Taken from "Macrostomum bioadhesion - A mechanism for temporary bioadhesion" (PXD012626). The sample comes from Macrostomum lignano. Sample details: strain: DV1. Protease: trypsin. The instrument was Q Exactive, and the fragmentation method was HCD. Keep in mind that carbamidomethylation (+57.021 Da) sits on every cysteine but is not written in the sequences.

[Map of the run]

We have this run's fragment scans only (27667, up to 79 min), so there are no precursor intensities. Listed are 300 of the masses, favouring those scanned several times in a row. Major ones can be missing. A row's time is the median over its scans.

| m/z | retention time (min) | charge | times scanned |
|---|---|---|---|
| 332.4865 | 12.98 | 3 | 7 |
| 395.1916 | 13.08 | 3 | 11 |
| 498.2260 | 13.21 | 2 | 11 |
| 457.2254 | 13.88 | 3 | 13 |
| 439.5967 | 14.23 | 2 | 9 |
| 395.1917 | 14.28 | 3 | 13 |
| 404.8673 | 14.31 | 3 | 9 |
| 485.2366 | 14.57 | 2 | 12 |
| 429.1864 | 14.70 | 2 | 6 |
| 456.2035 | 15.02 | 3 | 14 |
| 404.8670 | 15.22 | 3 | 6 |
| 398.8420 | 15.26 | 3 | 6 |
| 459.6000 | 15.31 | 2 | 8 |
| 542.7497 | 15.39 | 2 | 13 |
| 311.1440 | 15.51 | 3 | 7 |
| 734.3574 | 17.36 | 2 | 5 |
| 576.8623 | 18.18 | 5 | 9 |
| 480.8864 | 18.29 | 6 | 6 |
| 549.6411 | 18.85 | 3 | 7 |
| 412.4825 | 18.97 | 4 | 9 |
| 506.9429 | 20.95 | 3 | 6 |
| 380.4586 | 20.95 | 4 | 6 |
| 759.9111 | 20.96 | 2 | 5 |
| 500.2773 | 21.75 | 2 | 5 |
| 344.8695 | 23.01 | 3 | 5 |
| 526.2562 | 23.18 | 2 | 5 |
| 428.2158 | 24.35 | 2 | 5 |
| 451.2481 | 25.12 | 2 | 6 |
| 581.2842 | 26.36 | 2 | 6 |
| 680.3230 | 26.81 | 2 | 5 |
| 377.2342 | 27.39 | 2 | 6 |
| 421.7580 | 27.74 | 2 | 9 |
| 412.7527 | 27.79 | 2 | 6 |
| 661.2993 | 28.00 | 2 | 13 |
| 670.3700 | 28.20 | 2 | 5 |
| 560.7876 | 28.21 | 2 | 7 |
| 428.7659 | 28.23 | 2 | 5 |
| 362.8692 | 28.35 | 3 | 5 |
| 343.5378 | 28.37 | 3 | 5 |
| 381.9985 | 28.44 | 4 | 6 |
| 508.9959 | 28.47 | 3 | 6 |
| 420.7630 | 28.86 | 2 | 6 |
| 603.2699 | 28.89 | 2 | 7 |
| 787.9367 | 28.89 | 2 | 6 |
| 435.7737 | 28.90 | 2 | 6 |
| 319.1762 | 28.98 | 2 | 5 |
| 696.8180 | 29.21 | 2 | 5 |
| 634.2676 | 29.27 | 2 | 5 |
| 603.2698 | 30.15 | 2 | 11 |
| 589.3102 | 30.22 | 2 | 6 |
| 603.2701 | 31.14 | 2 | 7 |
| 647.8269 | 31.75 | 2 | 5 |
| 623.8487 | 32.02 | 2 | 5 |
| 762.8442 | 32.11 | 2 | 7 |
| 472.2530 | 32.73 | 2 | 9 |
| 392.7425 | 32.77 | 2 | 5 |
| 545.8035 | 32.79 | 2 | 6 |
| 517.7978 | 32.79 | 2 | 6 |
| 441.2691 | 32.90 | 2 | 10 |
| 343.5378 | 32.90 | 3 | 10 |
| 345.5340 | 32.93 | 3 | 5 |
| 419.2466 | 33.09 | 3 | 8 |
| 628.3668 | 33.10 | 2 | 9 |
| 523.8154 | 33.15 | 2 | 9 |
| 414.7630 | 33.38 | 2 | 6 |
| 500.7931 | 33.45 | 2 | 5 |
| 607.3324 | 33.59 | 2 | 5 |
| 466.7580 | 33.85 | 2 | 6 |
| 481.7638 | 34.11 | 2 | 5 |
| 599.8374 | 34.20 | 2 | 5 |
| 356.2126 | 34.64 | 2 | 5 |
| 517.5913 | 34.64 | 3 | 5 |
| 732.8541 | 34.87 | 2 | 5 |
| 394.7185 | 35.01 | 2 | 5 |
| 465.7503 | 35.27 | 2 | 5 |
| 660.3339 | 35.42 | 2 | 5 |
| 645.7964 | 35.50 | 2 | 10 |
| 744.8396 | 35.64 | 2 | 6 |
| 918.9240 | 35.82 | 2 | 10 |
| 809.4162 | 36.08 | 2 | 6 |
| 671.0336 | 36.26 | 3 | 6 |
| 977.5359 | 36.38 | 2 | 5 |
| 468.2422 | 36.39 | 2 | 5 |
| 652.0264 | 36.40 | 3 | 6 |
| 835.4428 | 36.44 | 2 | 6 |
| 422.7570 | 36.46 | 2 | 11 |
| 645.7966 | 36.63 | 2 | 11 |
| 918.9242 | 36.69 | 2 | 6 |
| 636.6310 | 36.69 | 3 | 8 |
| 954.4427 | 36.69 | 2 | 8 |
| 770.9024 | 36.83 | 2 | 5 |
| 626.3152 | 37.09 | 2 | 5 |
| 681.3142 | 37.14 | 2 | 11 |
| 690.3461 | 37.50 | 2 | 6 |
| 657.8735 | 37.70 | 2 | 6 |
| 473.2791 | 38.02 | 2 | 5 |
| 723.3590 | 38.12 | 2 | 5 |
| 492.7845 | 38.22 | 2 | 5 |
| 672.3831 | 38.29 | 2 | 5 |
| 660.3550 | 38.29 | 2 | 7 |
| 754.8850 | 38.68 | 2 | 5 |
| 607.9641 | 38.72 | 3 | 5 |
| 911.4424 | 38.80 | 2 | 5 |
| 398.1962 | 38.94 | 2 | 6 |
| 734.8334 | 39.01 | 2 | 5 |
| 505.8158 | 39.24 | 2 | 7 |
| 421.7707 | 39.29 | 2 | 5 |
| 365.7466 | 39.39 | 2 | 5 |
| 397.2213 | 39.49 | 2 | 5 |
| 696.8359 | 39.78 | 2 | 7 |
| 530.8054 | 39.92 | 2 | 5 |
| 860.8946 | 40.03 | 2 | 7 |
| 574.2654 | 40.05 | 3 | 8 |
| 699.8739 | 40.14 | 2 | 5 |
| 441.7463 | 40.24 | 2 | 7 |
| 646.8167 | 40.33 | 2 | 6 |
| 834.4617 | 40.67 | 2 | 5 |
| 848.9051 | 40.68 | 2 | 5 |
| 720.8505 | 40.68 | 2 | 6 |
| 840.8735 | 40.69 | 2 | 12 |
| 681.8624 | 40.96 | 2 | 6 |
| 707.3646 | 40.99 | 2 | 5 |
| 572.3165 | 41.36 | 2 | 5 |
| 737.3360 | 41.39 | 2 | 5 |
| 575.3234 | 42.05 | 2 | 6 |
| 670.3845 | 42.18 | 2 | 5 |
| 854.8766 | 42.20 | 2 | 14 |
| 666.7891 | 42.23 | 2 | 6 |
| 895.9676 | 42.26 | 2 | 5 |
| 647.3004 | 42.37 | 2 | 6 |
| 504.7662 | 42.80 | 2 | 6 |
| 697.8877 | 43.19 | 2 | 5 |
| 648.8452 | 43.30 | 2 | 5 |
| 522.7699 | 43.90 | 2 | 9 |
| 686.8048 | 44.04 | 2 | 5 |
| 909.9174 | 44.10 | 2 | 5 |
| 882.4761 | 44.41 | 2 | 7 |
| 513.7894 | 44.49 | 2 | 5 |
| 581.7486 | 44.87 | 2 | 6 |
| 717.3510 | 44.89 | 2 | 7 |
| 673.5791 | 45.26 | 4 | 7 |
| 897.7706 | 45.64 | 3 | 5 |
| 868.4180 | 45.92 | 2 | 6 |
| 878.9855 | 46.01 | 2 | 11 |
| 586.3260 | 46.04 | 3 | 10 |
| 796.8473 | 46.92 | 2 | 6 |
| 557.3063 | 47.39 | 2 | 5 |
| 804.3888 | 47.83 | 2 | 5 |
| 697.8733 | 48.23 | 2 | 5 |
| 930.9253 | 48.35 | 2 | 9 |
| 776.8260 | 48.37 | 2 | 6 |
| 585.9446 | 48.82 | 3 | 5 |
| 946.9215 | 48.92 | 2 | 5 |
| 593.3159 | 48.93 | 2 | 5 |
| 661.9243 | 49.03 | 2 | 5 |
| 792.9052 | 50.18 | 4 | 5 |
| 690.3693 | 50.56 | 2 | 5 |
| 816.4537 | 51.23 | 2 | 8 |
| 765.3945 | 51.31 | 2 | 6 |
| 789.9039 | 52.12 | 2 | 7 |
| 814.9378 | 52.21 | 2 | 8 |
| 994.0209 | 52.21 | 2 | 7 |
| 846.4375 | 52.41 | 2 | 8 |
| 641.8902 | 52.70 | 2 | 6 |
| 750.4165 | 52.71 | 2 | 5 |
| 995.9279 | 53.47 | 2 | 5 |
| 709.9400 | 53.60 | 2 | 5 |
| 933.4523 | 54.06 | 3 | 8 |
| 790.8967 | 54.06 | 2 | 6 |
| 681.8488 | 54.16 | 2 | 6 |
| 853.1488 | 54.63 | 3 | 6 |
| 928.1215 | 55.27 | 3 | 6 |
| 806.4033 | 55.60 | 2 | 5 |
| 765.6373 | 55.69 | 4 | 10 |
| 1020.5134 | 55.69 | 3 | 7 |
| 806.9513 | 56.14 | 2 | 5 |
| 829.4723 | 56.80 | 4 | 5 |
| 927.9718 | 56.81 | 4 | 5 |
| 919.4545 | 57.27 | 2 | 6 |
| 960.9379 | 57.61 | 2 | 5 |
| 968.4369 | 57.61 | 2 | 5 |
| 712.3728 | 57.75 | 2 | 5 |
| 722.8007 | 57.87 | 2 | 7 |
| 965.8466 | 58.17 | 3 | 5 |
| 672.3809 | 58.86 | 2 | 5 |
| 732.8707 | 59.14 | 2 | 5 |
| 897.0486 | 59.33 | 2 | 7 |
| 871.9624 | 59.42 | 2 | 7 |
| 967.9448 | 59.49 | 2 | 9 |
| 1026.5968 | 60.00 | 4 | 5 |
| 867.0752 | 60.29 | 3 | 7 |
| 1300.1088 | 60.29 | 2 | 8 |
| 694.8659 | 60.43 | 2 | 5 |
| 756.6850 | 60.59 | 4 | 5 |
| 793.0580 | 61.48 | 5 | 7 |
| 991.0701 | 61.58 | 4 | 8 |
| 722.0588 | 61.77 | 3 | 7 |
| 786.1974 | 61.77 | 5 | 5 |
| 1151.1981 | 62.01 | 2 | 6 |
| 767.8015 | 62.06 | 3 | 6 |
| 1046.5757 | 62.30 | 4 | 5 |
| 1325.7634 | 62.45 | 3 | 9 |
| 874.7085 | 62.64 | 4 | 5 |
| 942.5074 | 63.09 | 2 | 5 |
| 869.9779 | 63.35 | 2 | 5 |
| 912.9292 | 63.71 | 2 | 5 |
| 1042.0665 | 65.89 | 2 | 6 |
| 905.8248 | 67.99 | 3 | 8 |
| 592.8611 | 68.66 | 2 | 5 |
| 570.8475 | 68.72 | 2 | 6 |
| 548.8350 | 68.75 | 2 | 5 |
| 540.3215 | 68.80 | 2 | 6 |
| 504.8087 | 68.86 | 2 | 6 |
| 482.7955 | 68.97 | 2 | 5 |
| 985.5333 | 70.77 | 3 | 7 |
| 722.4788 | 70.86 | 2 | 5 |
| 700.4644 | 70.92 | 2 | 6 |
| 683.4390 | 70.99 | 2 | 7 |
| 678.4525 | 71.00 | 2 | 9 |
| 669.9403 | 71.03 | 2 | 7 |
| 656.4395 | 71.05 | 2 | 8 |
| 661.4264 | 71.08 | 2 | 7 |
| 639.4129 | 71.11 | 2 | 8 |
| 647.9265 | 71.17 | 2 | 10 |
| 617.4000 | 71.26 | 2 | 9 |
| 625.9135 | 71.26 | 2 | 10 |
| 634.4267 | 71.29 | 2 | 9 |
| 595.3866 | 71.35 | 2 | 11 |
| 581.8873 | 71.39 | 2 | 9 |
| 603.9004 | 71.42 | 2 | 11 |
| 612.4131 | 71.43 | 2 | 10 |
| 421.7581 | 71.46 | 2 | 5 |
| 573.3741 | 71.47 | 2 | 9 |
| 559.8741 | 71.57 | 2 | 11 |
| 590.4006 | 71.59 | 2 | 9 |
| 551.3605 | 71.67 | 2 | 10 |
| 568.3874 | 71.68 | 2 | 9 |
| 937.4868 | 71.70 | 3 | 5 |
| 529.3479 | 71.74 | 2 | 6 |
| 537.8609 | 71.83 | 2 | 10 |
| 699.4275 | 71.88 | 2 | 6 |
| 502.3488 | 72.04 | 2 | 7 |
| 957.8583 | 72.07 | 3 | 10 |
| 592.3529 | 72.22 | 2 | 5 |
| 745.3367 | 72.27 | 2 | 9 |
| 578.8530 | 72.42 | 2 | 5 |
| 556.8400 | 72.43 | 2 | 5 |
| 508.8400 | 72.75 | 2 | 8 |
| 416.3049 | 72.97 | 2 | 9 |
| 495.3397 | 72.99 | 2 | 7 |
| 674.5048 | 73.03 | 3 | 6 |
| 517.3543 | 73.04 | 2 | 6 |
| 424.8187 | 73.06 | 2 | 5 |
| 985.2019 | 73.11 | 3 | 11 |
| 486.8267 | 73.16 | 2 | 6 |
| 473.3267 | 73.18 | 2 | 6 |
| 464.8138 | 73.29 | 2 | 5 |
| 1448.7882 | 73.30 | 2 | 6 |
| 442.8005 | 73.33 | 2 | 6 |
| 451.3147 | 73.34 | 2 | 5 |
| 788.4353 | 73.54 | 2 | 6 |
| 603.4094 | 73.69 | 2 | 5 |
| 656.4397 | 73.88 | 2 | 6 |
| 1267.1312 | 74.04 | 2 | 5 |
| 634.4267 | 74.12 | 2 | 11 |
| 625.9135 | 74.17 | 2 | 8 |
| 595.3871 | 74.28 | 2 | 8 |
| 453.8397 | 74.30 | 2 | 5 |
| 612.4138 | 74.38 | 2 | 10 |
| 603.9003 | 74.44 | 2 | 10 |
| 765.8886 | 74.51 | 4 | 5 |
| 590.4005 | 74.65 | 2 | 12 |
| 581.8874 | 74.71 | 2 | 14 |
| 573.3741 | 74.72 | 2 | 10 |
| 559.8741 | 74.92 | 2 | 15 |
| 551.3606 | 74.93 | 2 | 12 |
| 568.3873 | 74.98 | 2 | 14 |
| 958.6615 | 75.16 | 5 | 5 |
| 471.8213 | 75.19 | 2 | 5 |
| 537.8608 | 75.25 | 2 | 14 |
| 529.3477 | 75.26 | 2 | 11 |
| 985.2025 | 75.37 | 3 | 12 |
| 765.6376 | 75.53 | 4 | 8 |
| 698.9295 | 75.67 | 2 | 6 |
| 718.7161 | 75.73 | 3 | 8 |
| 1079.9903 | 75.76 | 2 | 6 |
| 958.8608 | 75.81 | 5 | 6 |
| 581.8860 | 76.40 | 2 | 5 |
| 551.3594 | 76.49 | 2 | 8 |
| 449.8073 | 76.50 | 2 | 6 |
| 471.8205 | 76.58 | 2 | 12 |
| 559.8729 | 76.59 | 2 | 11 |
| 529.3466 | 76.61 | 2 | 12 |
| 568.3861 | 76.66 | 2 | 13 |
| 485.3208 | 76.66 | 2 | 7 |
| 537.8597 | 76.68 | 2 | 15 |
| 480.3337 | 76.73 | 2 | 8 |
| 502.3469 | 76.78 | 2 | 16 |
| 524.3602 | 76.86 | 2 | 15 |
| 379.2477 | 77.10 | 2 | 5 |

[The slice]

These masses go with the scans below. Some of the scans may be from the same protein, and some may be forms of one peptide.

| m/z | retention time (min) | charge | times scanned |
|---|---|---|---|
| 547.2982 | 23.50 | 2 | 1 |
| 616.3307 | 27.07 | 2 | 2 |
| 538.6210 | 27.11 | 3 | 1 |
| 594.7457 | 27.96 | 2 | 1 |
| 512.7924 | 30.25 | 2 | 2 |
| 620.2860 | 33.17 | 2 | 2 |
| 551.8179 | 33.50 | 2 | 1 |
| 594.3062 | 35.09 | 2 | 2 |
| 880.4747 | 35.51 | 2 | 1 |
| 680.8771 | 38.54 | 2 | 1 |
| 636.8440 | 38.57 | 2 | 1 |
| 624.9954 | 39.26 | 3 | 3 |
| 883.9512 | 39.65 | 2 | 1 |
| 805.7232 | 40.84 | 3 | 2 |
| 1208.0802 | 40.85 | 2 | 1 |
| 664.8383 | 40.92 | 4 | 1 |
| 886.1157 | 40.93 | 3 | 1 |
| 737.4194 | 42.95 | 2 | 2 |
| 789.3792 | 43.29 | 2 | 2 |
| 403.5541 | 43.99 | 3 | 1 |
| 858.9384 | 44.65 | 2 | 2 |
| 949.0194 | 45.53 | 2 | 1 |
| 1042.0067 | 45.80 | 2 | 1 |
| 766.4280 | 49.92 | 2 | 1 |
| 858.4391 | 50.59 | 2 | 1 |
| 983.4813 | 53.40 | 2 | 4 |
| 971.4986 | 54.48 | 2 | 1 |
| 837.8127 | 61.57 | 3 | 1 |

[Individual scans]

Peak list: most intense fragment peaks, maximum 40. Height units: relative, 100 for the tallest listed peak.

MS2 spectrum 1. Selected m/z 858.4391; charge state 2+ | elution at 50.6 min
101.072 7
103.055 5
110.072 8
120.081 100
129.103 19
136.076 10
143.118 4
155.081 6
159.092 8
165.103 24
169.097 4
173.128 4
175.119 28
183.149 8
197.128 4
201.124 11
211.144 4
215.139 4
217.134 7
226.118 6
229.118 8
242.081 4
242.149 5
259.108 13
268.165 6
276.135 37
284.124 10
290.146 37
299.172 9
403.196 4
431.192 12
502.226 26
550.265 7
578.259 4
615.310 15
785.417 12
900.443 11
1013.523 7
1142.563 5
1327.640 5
Fragment matches:
| m/z | ion |
|---|---|
| 175.119 | y1 +R |
| 290.146 | y2 +D |
| 502.226 | y4 +PD |
| 615.310 | y5 +L |
| 785.417 | y7 +AV |
| 900.443 | y8 +D |
| 1013.523 | y9 +I |
| 1142.563 | y10 +E |
| 1327.640 | y12 +GQ |
| 276.135 | b2 +FQ |
| 259.108 | b2-NH3 |
| 183.149 | internal-LP-CO |
| 201.124 | internal-ID-CO |
| 211.144 | internal-LP |
| 229.118 | internal-ID |
| 242.149 | internal-QL |
| 299.172 | internal-QLG |
| 101.072 | immonium Q |
| 120.081 | immonium F |
Best candidate: FQLGQEIDAVLPDDR, probability 90%

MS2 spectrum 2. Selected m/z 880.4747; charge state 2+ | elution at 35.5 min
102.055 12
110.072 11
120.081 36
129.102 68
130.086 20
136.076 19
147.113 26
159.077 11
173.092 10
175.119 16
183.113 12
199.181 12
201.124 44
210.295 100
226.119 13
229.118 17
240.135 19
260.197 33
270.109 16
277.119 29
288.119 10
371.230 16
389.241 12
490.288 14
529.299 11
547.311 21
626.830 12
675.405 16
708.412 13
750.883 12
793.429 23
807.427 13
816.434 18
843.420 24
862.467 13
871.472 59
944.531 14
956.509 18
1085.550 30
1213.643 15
Fragment matches:
| m/z | ion |
|---|---|
| 147.113 | y1 +K |
| 260.197 | y2 +L |
| 389.241 | y3 +E |
| 490.288 | y4 +T |
| 547.311 | y5 +G |
| 675.405 | y6 +K |
| 229.118 | b2 +EV |
| 843.420 | b7 |
| 956.509 | b8 +I |
| 1085.550 | b9 +E |
| 1213.643 | b10 +K |
| 750.883 | b13++ +GTE |
| 807.427 | b14++ +L |
| 129.102 | y1-H2O |
| 130.086 | y1-NH3 |
| 371.230 | y3-H2O |
| 529.299 | y5-H2O |
| 626.830 | b11-H2O++ |
| 102.055 | a1 |
| 201.124 | a2 |
| 871.472 | precursor-H2O++ |
| 159.077 | internal-GT |
| 270.109 | internal-GTE-H2O |
| 288.119 | internal-GTE |
Best candidate: EVSLREEIEKGTELK, probability 99%

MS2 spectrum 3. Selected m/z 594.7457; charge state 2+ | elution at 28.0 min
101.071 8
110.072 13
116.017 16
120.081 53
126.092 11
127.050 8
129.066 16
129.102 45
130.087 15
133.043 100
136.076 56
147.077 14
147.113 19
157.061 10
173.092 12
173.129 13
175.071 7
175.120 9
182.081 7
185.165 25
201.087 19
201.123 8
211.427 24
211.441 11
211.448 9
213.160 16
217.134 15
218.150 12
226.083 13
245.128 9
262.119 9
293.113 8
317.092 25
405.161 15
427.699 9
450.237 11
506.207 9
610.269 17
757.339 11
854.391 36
Fragment matches:
| m/z | ion |
|---|---|
| 147.113 | y1 +K |
| 218.150 | y2 +A |
| 450.237 | y4 +TM |
| 610.269 | y5 +C |
| 757.339 | y6 +F |
| 854.391 | y7 +P |
| 427.699 | y7++ |
| 175.071 | b2 +SS |
| 129.102 | y1-H2O |
| 130.087 | y1-NH3 |
| 201.123 | y2-NH3 |
| 157.061 | b2-H2O |
| 317.092 | b3-H2O |
| 147.077 | a2 |
| 405.161 | internal-CPF |
| 506.207 | internal-PFCT |
| 120.081 | immonium F |
| 133.043 | immonium C(cam) |
Best candidate: SSCPFCTMAK, probability 99%

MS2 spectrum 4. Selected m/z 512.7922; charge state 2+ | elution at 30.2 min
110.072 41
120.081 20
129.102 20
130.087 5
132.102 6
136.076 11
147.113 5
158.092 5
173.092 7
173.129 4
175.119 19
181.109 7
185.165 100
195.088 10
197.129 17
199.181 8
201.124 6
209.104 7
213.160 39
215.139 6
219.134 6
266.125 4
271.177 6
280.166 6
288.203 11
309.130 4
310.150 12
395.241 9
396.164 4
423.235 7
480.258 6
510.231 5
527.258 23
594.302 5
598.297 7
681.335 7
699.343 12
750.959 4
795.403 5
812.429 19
Fragment matches: none
Best candidate: unknown

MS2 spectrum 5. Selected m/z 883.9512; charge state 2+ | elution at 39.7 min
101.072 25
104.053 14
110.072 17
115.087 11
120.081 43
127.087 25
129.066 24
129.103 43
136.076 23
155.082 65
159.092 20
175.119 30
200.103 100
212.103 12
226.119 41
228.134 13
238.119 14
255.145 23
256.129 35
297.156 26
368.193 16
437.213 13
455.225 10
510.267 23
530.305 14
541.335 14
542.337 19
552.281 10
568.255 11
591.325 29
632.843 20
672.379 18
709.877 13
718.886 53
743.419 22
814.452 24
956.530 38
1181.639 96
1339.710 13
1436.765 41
Fragment matches: none
Best candidate: no reliable match

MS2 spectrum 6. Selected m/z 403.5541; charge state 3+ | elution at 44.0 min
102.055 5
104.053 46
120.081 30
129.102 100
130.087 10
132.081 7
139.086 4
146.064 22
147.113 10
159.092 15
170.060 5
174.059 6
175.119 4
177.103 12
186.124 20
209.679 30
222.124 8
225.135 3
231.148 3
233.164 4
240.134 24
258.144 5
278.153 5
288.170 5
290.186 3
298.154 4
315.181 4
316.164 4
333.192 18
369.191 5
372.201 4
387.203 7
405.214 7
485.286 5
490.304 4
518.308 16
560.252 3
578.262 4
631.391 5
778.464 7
Fragment matches:
| m/z | ion |
|---|---|
| 147.113 | y1 +K |
| 333.192 | y2 +W |
| 231.148 | y3++ +K |
| 518.308 | y4 +G |
| 631.391 | y5 +L |
| 778.464 | y6 +F |
| 174.059 | b1 +[Acetyl]-M |
| 578.262 | b4 +EKF |
| 129.102 | y1-H2O |
| 130.087 | y1-NH3 |
| 315.181 | y2-H2O |
| 316.164 | y2-NH3 |
| 560.252 | b4-H2O |
| 146.064 | a1 |
| 186.124 | internal-GK |
| 240.134 | internal-EK-H2O |
| 258.144 | internal-EK |
| 372.201 | internal-GKW |
| 387.203 | internal-EKF-H2O |
| 405.214 | internal-EKF |
| 485.286 | internal-LGKW |
| 102.055 | immonium E |
| 104.053 | immonium M |
| 120.081 | immonium F |
| 159.092 | immonium W |
Best candidate: [Acetyl]-MEKFLGKWK, probability 99%

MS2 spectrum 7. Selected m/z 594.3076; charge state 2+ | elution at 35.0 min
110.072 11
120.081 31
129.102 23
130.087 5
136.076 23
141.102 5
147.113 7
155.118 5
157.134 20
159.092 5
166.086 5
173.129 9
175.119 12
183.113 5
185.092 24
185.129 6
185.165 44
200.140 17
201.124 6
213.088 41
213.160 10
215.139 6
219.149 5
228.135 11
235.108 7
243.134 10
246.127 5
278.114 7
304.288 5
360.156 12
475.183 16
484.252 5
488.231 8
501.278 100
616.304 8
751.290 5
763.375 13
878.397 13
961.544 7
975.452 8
Fragment matches:
| m/z | ion |
|---|---|
| 175.119 | y1 +R |
| 501.278 | y5 |
| 616.304 | y6 +D |
| 763.375 | y7 +F |
| 878.397 | y8 +D |
| 975.452 | y9 +P |
| 488.231 | y9++ |
| 213.160 | b2 +LV |
| 484.252 | y5-NH3 |
| 185.165 | a2 |
| 185.092 | internal-PD-CO |
| 213.088 | internal-PD |
| 360.156 | internal-PDF |
| 475.183 | internal-PDFD |
| 120.081 | immonium F |
Best candidate: LVPDFDPATGR, probability 99%

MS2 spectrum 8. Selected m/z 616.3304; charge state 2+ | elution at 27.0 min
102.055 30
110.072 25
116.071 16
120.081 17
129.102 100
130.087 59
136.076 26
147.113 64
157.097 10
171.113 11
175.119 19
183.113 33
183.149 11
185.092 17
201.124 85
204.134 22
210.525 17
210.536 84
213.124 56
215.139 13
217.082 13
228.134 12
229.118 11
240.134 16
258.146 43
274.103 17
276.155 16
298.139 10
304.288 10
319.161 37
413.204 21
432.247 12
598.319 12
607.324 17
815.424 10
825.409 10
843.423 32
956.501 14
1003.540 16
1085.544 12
Relative to scan 2, the neutral mass is about 528.29 Da lighter. The peaks in common include scan 2's b2, b7, b8, b9 and y1.
Fragment matches:
| m/z | ion |
|---|---|
| 147.113 | y1 +K |
| 276.155 | y2 +E |
| 1003.540 | y8 |
| 229.118 | b2 +EV |
| 843.423 | b7 |
| 956.501 | b8 +I |
| 1085.544 | b9 +E |
| 129.102 | y1-H2O |
| 130.087 | y1-NH3 |
| 258.146 | y2-H2O |
| 298.139 | b3-H2O |
| 825.409 | b7-H2O |
| 413.204 | b7-H2O++ |
| 102.055 | a1 |
| 201.124 | a2 |
| 815.424 | a7 |
| 607.324 | precursor-H2O++ |
Best candidate: EVSLREEIEK, probability 90%

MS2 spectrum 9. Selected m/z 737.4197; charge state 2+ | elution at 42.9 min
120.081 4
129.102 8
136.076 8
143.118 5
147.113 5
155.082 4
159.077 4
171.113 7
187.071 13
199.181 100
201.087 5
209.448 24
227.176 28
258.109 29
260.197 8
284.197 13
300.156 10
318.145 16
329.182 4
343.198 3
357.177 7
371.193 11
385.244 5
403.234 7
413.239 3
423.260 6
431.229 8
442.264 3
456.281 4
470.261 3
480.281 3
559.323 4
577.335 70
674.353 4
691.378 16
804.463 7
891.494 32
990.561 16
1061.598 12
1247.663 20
Fragment matches:
| m/z | ion |
|---|---|
| 147.113 | y1 +K |
| 260.197 | y2 +L |
| 423.260 | y3 +Y |
| 480.281 | y4 +G |
| 577.335 | y5 +P |
| 691.378 | y6 +N |
| 804.463 | y7 +L |
| 891.494 | y8 +S |
| 990.561 | y9 +V |
| 1061.598 | y10 +A |
| 1247.663 | y12 +GE |
| 227.176 | b2 +LI |
| 284.197 | b3 +G |
| 413.239 | b4 +E |
| 129.102 | y1-H2O |
| 674.353 | y6-NH3 |
| 199.181 | a2 |
| 385.244 | a4 |
| 143.118 | internal-IG-CO |
| 155.082 | internal-PG |
| 159.077 | internal-GE-CO |
| 171.113 | internal-IG |
| 187.071 | internal-GE |
| 201.087 | internal-EA |
| 258.109 | internal-GEA |
| 300.156 | internal-IGE |
| 318.145 | internal-PGY |
| 357.177 | internal-GEAV |
| 371.193 | internal-IGEA |
| 431.229 | internal-PGYL |
| 136.076 | immonium Y |
Best candidate: LIGEAVSLNPGYLK, probability 99%

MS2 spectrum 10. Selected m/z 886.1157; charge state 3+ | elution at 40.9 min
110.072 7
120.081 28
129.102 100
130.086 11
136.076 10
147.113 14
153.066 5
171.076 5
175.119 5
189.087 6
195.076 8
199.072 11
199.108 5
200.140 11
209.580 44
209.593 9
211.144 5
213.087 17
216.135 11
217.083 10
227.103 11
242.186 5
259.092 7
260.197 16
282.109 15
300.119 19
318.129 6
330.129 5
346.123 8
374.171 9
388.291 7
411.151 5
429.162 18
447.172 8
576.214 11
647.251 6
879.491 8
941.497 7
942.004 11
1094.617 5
Fragment matches:
| m/z | ion |
|---|---|
| 147.113 | y1 +K |
| 260.197 | y2 +L |
| 388.291 | y3 +K |
| 879.491 | y7 |
| 1094.617 | y9 +SK |
| 941.497 | y16++ |
| 318.129 | b3 +[Acetyl]-STS |
| 447.172 | b4 +E |
| 576.214 | b5 +E |
| 647.251 | b6 +A |
| 129.102 | y1-H2O |
| 130.086 | y1-NH3 |
| 242.186 | y2-H2O |
| 213.087 | b2-H2O |
| 300.119 | b3-H2O |
| 429.162 | b4-H2O |
| 330.129 | internal-EEA |
| 346.123 | internal-SEE |
| 374.171 | internal-PEF |
| 120.081 | immonium F |
| 942.004 | y16++ 13C |
Best candidate: [Acetyl]-STSEEAKPEFLSDVSKFNTEKLK, probability 90%

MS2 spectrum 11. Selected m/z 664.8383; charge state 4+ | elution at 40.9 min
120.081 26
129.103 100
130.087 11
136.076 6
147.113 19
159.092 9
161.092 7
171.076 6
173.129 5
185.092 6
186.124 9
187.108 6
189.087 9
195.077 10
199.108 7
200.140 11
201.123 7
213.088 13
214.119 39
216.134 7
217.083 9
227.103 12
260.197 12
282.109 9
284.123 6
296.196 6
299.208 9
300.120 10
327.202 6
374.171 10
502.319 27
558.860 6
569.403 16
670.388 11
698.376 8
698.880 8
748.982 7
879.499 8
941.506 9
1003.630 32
Same neutral mass as scan 10, at another charge and at about the same time. Shared peaks include that scan's y1, y2, y7 and y16++.
Fragment matches:
| m/z | ion |
|---|---|
| 147.113 | y1 +K |
| 260.197 | y2 +L |
| 879.499 | y7 |
| 698.376 | y12++ |
| 941.506 | y16++ |
| 129.103 | y1-H2O |
| 130.087 | y1-NH3 |
| 213.088 | b2-H2O |
| 300.120 | b3-H2O |
| 374.171 | internal-PEF |
| 120.081 | immonium F |
| 698.880 | y12++ 13C |
Best candidate: [Acetyl]-STSEEAKPEFLSDVSKFNTEKLK, probability 60%

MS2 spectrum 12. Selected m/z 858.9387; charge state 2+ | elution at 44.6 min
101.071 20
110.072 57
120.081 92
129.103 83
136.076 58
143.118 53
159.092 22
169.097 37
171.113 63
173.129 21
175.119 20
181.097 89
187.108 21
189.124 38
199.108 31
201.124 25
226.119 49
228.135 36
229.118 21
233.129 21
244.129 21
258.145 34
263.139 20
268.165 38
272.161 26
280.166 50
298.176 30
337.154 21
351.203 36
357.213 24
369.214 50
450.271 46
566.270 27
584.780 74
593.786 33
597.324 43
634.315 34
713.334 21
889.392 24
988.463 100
Fragment matches:
| m/z | ion |
|---|---|
| 189.124 | y2 +LG |
| 244.129 | b3 +VGS |
| 566.270 | b7 |
| 713.334 | b8 +F |
| 988.463 | b10 +FQ |
| 593.786 | b12++ +PT |
| 171.113 | y2-H2O |
| 228.135 | y3-H2O |
| 226.119 | b3-H2O |
| 584.780 | b12-H2O++ |
| 634.315 | b13-H2O++ |
| 129.103 | a2 |
| 258.145 | internal-SGL |
| 280.166 | internal-PTV-H2O |
| 298.176 | internal-PTV |
| 357.213 | internal-VSGL |
| 101.071 | immonium Q |
| 110.072 | immonium H |
| 120.081 | immonium F |
Best candidate: VGSGAGHFFQPTVVSGLG, probability 90%

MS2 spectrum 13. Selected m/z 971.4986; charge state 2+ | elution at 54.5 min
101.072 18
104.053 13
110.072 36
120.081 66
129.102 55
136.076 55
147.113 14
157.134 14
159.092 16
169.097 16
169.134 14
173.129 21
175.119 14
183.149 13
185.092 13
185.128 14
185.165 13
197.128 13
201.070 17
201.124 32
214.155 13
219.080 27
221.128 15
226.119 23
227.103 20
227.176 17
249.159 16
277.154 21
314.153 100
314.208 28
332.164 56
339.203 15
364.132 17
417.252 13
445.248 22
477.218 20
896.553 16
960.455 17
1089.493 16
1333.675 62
Fragment matches: none
Best candidate: unidentified

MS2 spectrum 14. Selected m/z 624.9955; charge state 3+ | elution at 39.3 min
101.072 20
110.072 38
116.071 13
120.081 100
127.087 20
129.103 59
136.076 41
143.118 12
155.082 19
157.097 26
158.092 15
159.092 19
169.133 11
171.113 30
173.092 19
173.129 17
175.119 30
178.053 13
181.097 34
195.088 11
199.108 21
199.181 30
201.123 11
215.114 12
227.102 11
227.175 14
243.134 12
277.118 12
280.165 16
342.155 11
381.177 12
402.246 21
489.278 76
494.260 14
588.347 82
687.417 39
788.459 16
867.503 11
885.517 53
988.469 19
Fragment matches:
| m/z | ion |
|---|---|
| 175.119 | y1 +R |
| 402.246 | y4 +GLG |
| 489.278 | y5 +S |
| 588.347 | y6 +V |
| 687.417 | y7 +V |
| 788.459 | y8 +T |
| 885.517 | y9 +P |
| 157.097 | b2 +VG |
| 988.469 | b10 |
| 158.092 | y1-NH3 |
| 215.114 | y2-NH3 |
| 867.503 | y9-H2O |
| 129.103 | a2 |
| 143.118 | internal-GL-CO |
| 171.113 | internal-GL |
| 173.129 | internal-TV-CO |
| 181.097 | internal-PT-H2O |
| 195.088 | internal-GH |
| 199.108 | internal-PT |
| 201.123 | internal-TV |
| 342.155 | internal-GHF |
| 101.072 | immonium Q |
| 110.072 | immonium H |
| 120.081 | immonium F |
Best candidate: VGSGAGHFFQPTVVSGLGR, probability 90%

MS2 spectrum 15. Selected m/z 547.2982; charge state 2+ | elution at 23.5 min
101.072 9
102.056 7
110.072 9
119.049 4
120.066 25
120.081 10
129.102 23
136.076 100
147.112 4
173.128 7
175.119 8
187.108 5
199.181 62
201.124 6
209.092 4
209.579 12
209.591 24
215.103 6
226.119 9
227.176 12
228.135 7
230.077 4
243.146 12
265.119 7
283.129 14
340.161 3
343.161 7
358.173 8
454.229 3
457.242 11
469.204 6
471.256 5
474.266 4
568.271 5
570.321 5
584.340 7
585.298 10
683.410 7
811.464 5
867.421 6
Fragment matches:
| m/z | ion |
|---|---|
| 120.066 | y1 +T |
| 283.129 | y2 +Y |
| 867.421 | y7 |
| 227.176 | b2 +II |
| 584.340 | b5 +NKD |
| 683.410 | b6 +V |
| 811.464 | b7 +Q |
| 102.056 | y1-H2O |
| 265.119 | y2-H2O |
| 199.181 | a2 |
| 187.108 | internal-DV-CO |
| 215.103 | internal-DV |
| 228.135 | internal-IN |
| 243.146 | internal-NK |
| 343.161 | internal-DVQ |
| 358.173 | internal-NKD |
| 457.242 | internal-NKDV |
| 471.256 | internal-INKD |
| 101.072 | immonium Q |
| 136.076 | immonium Y |
Best candidate: IINKDVQYT, probability 99%

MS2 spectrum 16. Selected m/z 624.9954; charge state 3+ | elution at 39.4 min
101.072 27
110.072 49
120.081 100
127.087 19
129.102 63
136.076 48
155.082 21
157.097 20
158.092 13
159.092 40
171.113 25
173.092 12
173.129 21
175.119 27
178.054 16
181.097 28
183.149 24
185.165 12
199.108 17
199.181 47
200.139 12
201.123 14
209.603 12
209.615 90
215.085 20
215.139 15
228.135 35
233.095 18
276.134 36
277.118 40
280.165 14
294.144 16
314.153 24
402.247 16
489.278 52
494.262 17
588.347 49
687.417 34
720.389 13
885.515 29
The same precursor as scan 14 and at about the same time. Recurring here: scan 14's b2, y1, y4, y5, y6, y7 and y9.
Fragment matches:
| m/z | ion |
|---|---|
| 175.119 | y1 +R |
| 402.247 | y4 +GLG |
| 489.278 | y5 +S |
| 588.347 | y6 +V |
| 687.417 | y7 +V |
| 885.515 | y9 +PT |
| 157.097 | b2 +VG |
| 158.092 | y1-NH3 |
| 129.102 | a2 |
| 228.135 | internal-GLG |
| 101.072 | immonium Q |
| 110.072 | immonium H |
| 120.081 | immonium F |
Best candidate: VGSGAGHFFQPTVVSGLGR, probability 90%

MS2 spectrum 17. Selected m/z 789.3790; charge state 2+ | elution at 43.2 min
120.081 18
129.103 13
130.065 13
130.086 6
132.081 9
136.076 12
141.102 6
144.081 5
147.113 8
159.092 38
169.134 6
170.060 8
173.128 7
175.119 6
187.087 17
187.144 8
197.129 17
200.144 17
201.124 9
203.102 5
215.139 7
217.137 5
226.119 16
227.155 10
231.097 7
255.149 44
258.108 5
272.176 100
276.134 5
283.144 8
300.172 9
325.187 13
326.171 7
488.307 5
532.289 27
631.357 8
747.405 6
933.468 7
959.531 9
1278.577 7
Fragment matches:
| m/z | ion |
|---|---|
| 147.113 | y1 +K |
| 488.307 | y4 +ELV |
| 747.405 | y6 +MQ |
| 933.468 | y8 +GE |
| 1278.577 | y11 +TED |
| 300.172 | b2 +WI |
| 129.103 | y1-H2O |
| 130.086 | y1-NH3 |
| 272.176 | a2 |
| 159.092 | immonium W |
Best candidate: WITEDGEMQELVK, probability 90%

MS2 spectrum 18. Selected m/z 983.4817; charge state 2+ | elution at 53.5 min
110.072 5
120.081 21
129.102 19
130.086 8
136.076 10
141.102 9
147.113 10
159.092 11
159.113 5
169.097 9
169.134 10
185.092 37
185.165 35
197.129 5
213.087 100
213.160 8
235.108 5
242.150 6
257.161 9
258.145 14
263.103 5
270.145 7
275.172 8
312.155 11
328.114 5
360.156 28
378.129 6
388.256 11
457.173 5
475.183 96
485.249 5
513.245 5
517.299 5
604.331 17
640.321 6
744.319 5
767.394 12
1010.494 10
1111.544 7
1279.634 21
Fragment matches:
| m/z | ion |
|---|---|
| 147.113 | y1 +K |
| 275.172 | y2 +Q |
| 388.256 | y3 +L |
| 517.299 | y4 +E |
| 604.331 | y5 +S |
| 767.394 | y6 +Y |
| 1010.494 | y8 +GW |
| 1111.544 | y9 +T |
| 1279.634 | y11 +PA |
| 640.321 | y11++ |
| 213.160 | b2 +LV |
| 129.102 | y1-H2O |
| 130.086 | y1-NH3 |
| 257.161 | y2-H2O |
| 258.145 | y2-NH3 |
| 185.165 | a2 |
| 270.145 | internal-PAT |
| 312.155 | internal-VPD |
| 360.156 | internal-PDF |
| 378.129 | internal-DFD |
| 475.183 | internal-PDFD |
| 513.245 | internal-PATGW |
| 120.081 | immonium F |
| 136.076 | immonium Y |
| 159.092 | immonium W |
Best candidate: LVPDFDPATGWYSELQK, probability 99%

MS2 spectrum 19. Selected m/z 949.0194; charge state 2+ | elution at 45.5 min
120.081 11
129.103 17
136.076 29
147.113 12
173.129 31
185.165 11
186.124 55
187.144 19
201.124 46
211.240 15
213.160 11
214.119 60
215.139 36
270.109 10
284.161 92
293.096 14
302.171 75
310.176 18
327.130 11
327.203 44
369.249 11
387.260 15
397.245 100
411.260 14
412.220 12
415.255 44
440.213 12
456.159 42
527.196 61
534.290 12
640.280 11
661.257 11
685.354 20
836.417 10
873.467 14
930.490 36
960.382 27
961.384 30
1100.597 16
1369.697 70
Fragment matches:
| m/z | ion |
|---|---|
| 147.113 | y1 +K |
| 534.290 | y5 |
| 873.467 | y8 +PEI |
| 930.490 | y9 +G |
| 1100.597 | y11 +GI |
| 1369.697 | y14 +PGD |
| 685.354 | y14++ |
| 201.124 | b2 +TV |
| 302.171 | b3 +T |
| 415.255 | b4 +L |
| 129.103 | y1-H2O |
| 284.161 | b3-H2O |
| 397.245 | b4-H2O |
| 173.129 | a2 |
| 387.260 | a4 |
| 187.144 | internal-TL-CO |
| 215.139 | internal-TL |
| 270.109 | internal-PGD |
| 327.130 | internal-PGDG |
| 440.213 | internal-PGDGI |
Best candidate: TVTLIPGDGIGPEISNSVK, probability 99%

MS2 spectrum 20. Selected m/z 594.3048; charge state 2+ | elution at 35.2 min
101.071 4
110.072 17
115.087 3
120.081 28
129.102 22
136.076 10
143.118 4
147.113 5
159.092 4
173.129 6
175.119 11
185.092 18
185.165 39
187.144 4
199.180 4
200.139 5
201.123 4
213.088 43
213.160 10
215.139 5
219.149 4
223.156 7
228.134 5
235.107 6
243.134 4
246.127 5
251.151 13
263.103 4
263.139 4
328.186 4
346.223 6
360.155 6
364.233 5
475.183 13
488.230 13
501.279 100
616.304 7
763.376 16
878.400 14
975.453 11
Same precursor as scan 7 and at about the same time. Shared peaks include that scan's b2, y1, y5, y6, y7, y8, y9 and y9++.
Fragment matches:
| m/z | ion |
|---|---|
| 175.119 | y1 +R |
| 501.279 | y5 |
| 616.304 | y6 +D |
| 763.376 | y7 +F |
| 878.400 | y8 +D |
| 975.453 | y9 +P |
| 488.230 | y9++ |
| 213.160 | b2 +LV |
| 185.165 | a2 |
| 185.092 | internal-PD-CO |
| 213.088 | internal-PD |
| 235.107 | internal-DF-CO |
| 263.103 | internal-DF |
| 360.155 | internal-PDF |
| 475.183 | internal-PDFD |
| 120.081 | immonium F |
Best candidate: LVPDFDPATGR, probability 99%

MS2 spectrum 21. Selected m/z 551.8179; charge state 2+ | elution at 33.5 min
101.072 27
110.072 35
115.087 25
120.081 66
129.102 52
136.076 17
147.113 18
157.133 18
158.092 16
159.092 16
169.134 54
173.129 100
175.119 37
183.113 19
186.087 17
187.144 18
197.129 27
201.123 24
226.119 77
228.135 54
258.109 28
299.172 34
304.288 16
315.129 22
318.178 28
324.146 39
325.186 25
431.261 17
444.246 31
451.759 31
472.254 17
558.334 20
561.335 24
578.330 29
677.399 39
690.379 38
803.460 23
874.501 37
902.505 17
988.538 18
Fragment matches:
| m/z | ion |
|---|---|
| 147.113 | y1 +K |
| 318.178 | y3 +NG |
| 431.261 | y4 +I |
| 578.330 | y5 +F |
| 677.399 | y6 +V |
| 902.505 | y8 +PQ |
| 451.759 | y8++ |
| 201.123 | b2 +TV |
| 129.102 | y1-H2O |
| 183.113 | b2-H2O |
| 173.129 | a2 |
| 325.186 | internal-VPQ |
| 472.254 | internal-PQVF |
| 101.072 | immonium Q |
| 120.081 | immonium F |
Best candidate: TVPQVFINGK, probability 99%

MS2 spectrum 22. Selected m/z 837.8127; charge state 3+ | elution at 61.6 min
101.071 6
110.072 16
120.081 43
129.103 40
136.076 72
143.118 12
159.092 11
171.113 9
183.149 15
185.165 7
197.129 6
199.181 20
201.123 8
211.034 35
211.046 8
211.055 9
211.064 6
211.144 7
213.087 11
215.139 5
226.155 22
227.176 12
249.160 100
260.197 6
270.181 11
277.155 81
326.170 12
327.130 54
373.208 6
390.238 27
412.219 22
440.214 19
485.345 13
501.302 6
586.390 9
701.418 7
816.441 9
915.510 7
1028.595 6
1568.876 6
Fragment matches:
| m/z | ion |
|---|---|
| 260.197 | y2 +IK |
| 485.345 | y4 +PK |
| 586.390 | y5 +T |
| 701.418 | y6 +D |
| 816.441 | y7 +D |
| 915.510 | y8 +V |
| 1028.595 | y9 +L |
| 277.155 | b2 +YI |
| 390.238 | b3 +I |
| 129.103 | y1-H2O |
| 249.160 | a2 |
| 183.149 | internal-LP-CO |
| 197.129 | internal-TL-H2O |
| 199.181 | internal-II-CO |
| 211.144 | internal-LP |
| 213.087 | internal-PD |
| 215.139 | internal-TL |
| 226.155 | internal-PK |
| 227.176 | internal-II |
| 326.170 | internal-LPD |
| 327.130 | internal-PDN |
| 440.214 | internal-LPDN |
| 136.076 | immonium Y |
Best candidate: YIILPDNLPLDTLLVDDTPKIK picked at isotope +2, probability 90%

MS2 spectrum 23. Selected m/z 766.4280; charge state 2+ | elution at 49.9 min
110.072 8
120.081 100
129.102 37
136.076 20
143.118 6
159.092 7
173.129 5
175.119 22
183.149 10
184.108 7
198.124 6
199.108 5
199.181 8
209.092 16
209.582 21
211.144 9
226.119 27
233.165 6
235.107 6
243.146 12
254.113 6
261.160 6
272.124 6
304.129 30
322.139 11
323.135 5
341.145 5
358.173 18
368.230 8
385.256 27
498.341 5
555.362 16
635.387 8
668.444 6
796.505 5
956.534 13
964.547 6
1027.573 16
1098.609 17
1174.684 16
Fragment matches:
| m/z | ion |
|---|---|
| 175.119 | y1 +R |
| 635.387 | y5 |
| 964.547 | y8 +TLD |
| 1174.684 | y10 +PI |
| 243.146 | b2 +NK |
| 358.173 | b3 +D |
| 226.119 | b2-NH3 |
| 341.145 | b3-NH3 |
| 120.081 | immonium F |
Best candidate: NKDPITLDFLSIR, probability 90%

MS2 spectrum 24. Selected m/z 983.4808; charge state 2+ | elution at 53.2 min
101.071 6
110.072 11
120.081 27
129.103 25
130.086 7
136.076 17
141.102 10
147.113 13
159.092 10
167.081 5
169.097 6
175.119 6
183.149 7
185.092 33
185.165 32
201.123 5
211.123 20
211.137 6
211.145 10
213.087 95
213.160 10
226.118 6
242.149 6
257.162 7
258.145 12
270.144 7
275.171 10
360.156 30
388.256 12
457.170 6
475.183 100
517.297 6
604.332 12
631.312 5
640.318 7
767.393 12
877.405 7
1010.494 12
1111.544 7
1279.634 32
The same precursor as scan 18 and at about the same time. Recurring here: scan 18's y3, y4, y5, y6, y8, y9, y11 and y11++.
Fragment matches:
| m/z | ion |
|---|---|
| 147.113 | y1 +K |
| 275.171 | y2 +Q |
| 388.256 | y3 +L |
| 517.297 | y4 +E |
| 604.332 | y5 +S |
| 767.393 | y6 +Y |
| 1010.494 | y8 +GW |
| 1111.544 | y9 +T |
| 1279.634 | y11 +PA |
| 640.318 | y11++ |
| 877.405 | y15++ |
| 213.160 | b2 +LV |
| 129.103 | y1-H2O |
| 130.086 | y1-NH3 |
| 257.162 | y2-H2O |
| 258.145 | y2-NH3 |
| 631.312 | y11-H2O++ |
| 185.165 | a2 |
| 270.144 | internal-PAT |
| 360.156 | internal-PDF |
| 475.183 | internal-PDFD |
| 101.071 | immonium Q |
| 120.081 | immonium F |
| 136.076 | immonium Y |
| 159.092 | immonium W |
Best candidate: LVPDFDPATGWYSELQK, probability 99%

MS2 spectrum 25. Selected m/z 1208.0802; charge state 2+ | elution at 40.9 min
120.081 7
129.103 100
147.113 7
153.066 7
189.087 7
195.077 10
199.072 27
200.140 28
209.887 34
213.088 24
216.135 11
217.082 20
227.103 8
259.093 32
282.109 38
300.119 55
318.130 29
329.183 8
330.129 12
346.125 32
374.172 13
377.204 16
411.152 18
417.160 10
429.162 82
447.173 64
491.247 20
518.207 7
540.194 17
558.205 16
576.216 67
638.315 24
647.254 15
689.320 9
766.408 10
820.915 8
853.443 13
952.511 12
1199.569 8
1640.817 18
Compared with scan 10, the neutral mass is about 241.18 Da lighter. The peaks in common include scan 10's b3, b4, b5, b6 and y1. Moved by the same mass, divided by the ion's charge: scan 10's y7 to 638.315 (y5 here), y9 to 853.443 (y7 here), y16++ to 820.915 (y14++ here).
Fragment matches:
| m/z | ion |
|---|---|
| 147.113 | y1 +K |
| 377.204 | y3 +TE |
| 491.247 | y4 +N |
| 638.315 | y5 +F |
| 766.408 | y6 +K |
| 853.443 | y7 +S |
| 952.511 | y8 +V |
| 1640.817 | y14 |
| 820.915 | y14++ |
| 318.130 | b3 +[Acetyl]-STS |
| 447.173 | b4 +E |
| 576.216 | b5 +E |
| 647.254 | b6 +A |
| 129.103 | y1-H2O |
| 213.088 | b2-H2O |
| 300.119 | b3-H2O |
| 429.162 | b4-H2O |
| 558.205 | b5-H2O |
| 1199.569 | precursor-NH3++ |
| 189.087 | internal-TS |
| 199.072 | internal-SE-H2O |
| 200.140 | internal-AK |
| 216.135 | internal-SK |
| 217.082 | internal-SE |
| 227.103 | internal-PE |
| 259.093 | internal-EE |
| 329.183 | internal-EAK |
| 330.129 | internal-EEA |
| 346.125 | internal-SEE |
| 374.172 | internal-PEF |
| 417.160 | internal-SEEA |
| 689.320 | internal-PEFLSD |
| 120.081 | immonium F |
Best candidate: [Acetyl]-STSEEAKPEFLSDVSKFNTEK, probability 99%

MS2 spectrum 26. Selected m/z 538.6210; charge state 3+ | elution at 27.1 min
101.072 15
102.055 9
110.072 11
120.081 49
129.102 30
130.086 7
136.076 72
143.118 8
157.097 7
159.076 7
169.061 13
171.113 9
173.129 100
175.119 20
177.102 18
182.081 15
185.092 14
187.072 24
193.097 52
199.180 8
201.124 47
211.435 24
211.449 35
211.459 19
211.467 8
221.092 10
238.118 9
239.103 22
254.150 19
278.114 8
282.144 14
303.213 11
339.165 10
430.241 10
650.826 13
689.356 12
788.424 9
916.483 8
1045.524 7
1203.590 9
Fragment matches:
| m/z | ion |
|---|---|
| 175.119 | y1 +R |
| 303.213 | y2 +K |
| 689.356 | y5 +EQE |
| 788.424 | y6 +V |
| 916.483 | y7 +Q |
| 1045.524 | y8 +E |
| 1203.590 | y10 +SA |
| 650.826 | y11++ +P |
| 201.124 | b2 +TV |
| 173.129 | a2 |
| 101.072 | immonium Q |
| 102.055 | immonium E |
Best candidate: TVLPSAEQVEQEKR, probability 99%

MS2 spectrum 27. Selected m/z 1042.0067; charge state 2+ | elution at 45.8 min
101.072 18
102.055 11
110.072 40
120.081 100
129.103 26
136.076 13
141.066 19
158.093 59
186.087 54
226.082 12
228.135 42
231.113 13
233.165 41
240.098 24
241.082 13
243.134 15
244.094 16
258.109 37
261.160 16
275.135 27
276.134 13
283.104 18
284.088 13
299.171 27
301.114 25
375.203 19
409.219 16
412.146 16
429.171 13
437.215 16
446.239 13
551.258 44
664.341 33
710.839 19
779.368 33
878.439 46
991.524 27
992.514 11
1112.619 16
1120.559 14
Fragment matches: none
Best candidate: no reliable match

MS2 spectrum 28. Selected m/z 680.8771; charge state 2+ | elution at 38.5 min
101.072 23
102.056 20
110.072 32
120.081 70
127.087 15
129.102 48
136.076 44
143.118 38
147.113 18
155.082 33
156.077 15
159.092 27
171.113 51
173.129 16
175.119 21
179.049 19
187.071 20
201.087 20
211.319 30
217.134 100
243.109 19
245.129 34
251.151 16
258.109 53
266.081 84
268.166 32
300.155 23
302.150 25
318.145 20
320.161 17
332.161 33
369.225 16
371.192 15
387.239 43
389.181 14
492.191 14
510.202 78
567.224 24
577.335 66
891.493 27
Against scan 9, this peptide measures about 113.09 Da lighter. Recurring here: that scan's y1, y5 and y8. Shifted by that mass: scan 9's b3 to 171.113 (b2 here), b4 to 300.155 (b3 here).
Fragment matches:
| m/z | ion |
|---|---|
| 147.113 | y1 +K |
| 577.335 | y5 |
| 891.493 | y8 +SLN |
| 171.113 | b2 +IG |
| 300.155 | b3 +E |
| 371.192 | b4 +A |
| 129.102 | y1-H2O |
| 143.118 | a2 |
| 258.109 | internal-GEA |
| 318.145 | internal-PGY |
| 102.056 | immonium E |
| 136.076 | immonium Y |
Best candidate: IGEAVSLNPGYLK, probability 99%

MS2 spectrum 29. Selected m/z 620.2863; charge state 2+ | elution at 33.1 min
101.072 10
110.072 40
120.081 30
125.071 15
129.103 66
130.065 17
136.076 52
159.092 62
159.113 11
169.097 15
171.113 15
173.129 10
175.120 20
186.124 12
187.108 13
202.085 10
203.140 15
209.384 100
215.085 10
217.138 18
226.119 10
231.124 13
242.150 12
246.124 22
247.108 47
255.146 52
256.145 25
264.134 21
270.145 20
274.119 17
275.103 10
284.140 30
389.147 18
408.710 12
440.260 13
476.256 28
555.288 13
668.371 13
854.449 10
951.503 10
Fragment matches: none
Best candidate: unassigned

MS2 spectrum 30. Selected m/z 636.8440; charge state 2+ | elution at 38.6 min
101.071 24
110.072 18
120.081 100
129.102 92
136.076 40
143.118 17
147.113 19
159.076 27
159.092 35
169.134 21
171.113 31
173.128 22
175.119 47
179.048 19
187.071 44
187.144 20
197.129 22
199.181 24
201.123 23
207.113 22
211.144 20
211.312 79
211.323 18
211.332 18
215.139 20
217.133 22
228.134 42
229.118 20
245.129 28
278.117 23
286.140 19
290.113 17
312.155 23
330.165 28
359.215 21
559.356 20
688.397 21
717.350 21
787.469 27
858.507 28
Fragment matches:
| m/z | ion |
|---|---|
| 175.119 | y1 +R |
| 717.350 | y6 |
| 215.139 | b2 +LT |
| 330.165 | b3 +D |
| 197.129 | b2-H2O |
| 312.155 | b3-H2O |
| 187.144 | a2 |
Best candidate: LTDLLNEGIER, probability 90%

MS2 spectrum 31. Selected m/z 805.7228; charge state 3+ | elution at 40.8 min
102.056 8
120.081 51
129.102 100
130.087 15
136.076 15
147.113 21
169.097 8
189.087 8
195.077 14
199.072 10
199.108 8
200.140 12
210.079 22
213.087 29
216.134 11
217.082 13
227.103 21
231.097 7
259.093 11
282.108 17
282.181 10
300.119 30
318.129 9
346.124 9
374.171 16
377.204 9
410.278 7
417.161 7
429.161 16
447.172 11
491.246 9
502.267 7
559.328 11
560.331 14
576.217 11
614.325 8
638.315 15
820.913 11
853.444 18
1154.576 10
The same neutral mass as scan 25, in a different charge state and at about the same time. The peaks in common include scan 25's b4, b5, y1, y3, y4, y5, y7 and y14++.
Fragment matches:
| m/z | ion |
|---|---|
| 147.113 | y1 +K |
| 377.204 | y3 +TE |
| 491.246 | y4 +N |
| 638.315 | y5 +F |
| 853.444 | y7 +SK |
| 1154.576 | y10 +SDV |
| 820.913 | y14++ |
| 231.097 | b2 +[Acetyl]-ST |
| 318.129 | b3 +S |
| 447.172 | b4 +E |
| 576.217 | b5 +E |
| 129.102 | y1-H2O |
| 130.087 | y1-NH3 |
| 213.087 | b2-H2O |
| 300.119 | b3-H2O |
| 429.161 | b4-H2O |
| 102.056 | a1 |
| 189.087 | internal-TS |
| 199.072 | internal-SE-H2O |
| 199.108 | internal-PE-CO |
| 200.140 | internal-AK |
| 216.134 | internal-SK |
| 217.082 | internal-SE |
| 227.103 | internal-PE |
| 259.093 | internal-EE |
| 346.124 | internal-SEE |
| 374.171 | internal-PEF |
| 417.161 | internal-SEEA |
| 502.267 | internal-KPEF |
| 120.081 | immonium F |
Best candidate: [Acetyl]-STSEEAKPEFLSDVSKFNTEK, probability 99%

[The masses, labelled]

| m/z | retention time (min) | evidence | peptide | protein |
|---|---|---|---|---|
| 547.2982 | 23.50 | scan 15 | IINKDVQYT | a variant or close relative of Lipocalin/cytosolic fatty-acid binding domain-containing protein (A0A267GGW0) |
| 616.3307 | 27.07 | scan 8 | EVSLREEIEK | Thymosin beta (A0A267DFY6) |
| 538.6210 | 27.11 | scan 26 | TVLPSAEQVEQEKR | Thymosin beta (A0A267DFY6) |
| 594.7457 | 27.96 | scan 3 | SSCPFCTMAK | Glutaredoxin-2, mitochondrial (A0A1I8HKS4) |
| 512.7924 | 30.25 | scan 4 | no label | - |
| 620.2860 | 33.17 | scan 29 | no label | - |
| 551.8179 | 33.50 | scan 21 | TVPQVFINGK | Glutaredoxin-2, mitochondrial (A0A1I8HKS4) |
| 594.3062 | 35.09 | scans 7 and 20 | LVPDFDPATGR | Lipocalin/cytosolic fatty-acid binding domain-containing protein (A0A267GGW0) |
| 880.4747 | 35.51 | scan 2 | EVSLREEIEKGTELK | Thymosin beta (A0A267DFY6) |
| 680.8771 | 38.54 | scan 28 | IGEAVSLNPGYLK | Prohibitin (A0A1I8IBA9) |
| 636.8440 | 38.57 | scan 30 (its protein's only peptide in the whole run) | LTDLLNEGIER | arginine--tRNA ligase (A0A267H2H1) (rests on one peptide) |
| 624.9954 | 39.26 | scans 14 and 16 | VGSGAGHFFQPTVVSGLGR | Succinate-semialdehyde dehydrogenase, mitochondrial (A0A1I8HHP0) |
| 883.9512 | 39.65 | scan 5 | no label | - |
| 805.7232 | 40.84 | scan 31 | [Acetyl]-STSEEAKPEFLSDVSKFNTEK | Thymosin beta (A0A267DFY6) |
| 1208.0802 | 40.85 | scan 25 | [Acetyl]-STSEEAKPEFLSDVSKFNTEK | Thymosin beta (A0A267DFY6) |
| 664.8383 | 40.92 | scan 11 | [Acetyl]-STSEEAKPEFLSDVSKFNTEKLK (uncertain) | Thymosin beta (A0A267DFY6), if the peptide is right |
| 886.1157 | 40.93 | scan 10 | [Acetyl]-STSEEAKPEFLSDVSKFNTEKLK | Thymosin beta (A0A267DFY6) |
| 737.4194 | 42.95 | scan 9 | LIGEAVSLNPGYLK | Prohibitin (A0A1I8IBA9) |
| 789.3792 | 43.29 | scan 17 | WITEDGEMQELVK | Lipocalin/cytosolic fatty-acid binding domain-containing protein (A0A267GGW0) |
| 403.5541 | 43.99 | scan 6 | [Acetyl]-MEKFLGKWK | Lipocalin/cytosolic fatty-acid binding domain-containing protein (A0A267GGW0) |
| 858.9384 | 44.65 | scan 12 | VGSGAGHFFQPTVVSGLG | Succinate-semialdehyde dehydrogenase, mitochondrial (A0A1I8HHP0) |
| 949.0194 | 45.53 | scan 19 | TVTLIPGDGIGPEISNSVK | Isocitrate dehydrogenase [NAD] subunit, mitochondrial (A0A267EK99) |
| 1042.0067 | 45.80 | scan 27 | no label | - |
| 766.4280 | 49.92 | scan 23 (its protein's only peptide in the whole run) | NKDPITLDFLSIR | snRNP core protein D1 (A0A1I8JPC1) (rests on one peptide) |
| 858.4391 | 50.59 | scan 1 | FQLGQEIDAVLPDDR | Lipocalin/cytosolic fatty-acid binding domain-containing protein (A0A267GGW0) |
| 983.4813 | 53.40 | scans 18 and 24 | LVPDFDPATGWYSELQK | a variant or close relative of Lipocalin/cytosolic fatty-acid binding domain-containing protein (A0A267GGW0) |
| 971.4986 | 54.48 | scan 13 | no label | - |
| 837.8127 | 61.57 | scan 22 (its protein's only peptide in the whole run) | YIILPDNLPLDTLLVDDTPKIK picked at isotope +2 | snRNP core protein D1 (A0A1I8JPC1) (rests on one peptide) |

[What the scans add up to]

- Scans 1, 6, 7, 15, 17, 18, 20 and 24: 6 peptides of Lipocalin/cytosolic fatty-acid binding domain-containing protein (BOX15_Mlig017171g2, A0A267GGW0) or of its close relatives.
- Scans 2, 8, 10, 25, 26 and 31: 5 peptides of Thymosin beta (BOX15_Mlig016979g1, A0A267DFY6). These scans cover residues 2-24 and 32-60 of its 89 residues. Scan 11 may belong here too.
- Scans 3 and 21: 2 peptides of Glutaredoxin-2, mitochondrial (A0A1I8HKS4). These scans cover residues 36-45 and 81-90 of its 113 residues.
- Scans 9 and 28: 2 peptides of Prohibitin (A0A1I8IBA9). These scans cover residues 227-240 of its 311 residues.
- Scans 12, 14 and 16: 2 peptides of Succinate-semialdehyde dehydrogenase, mitochondrial (A0A1I8HHP0). These scans cover residues 387-405 of its 1196 residues.
- Scans 22 and 23: 2 peptides of snRNP core protein D1 (A0A1I8JPC1). These scans cover residues 296-308 and 314-335 of its 553 residues.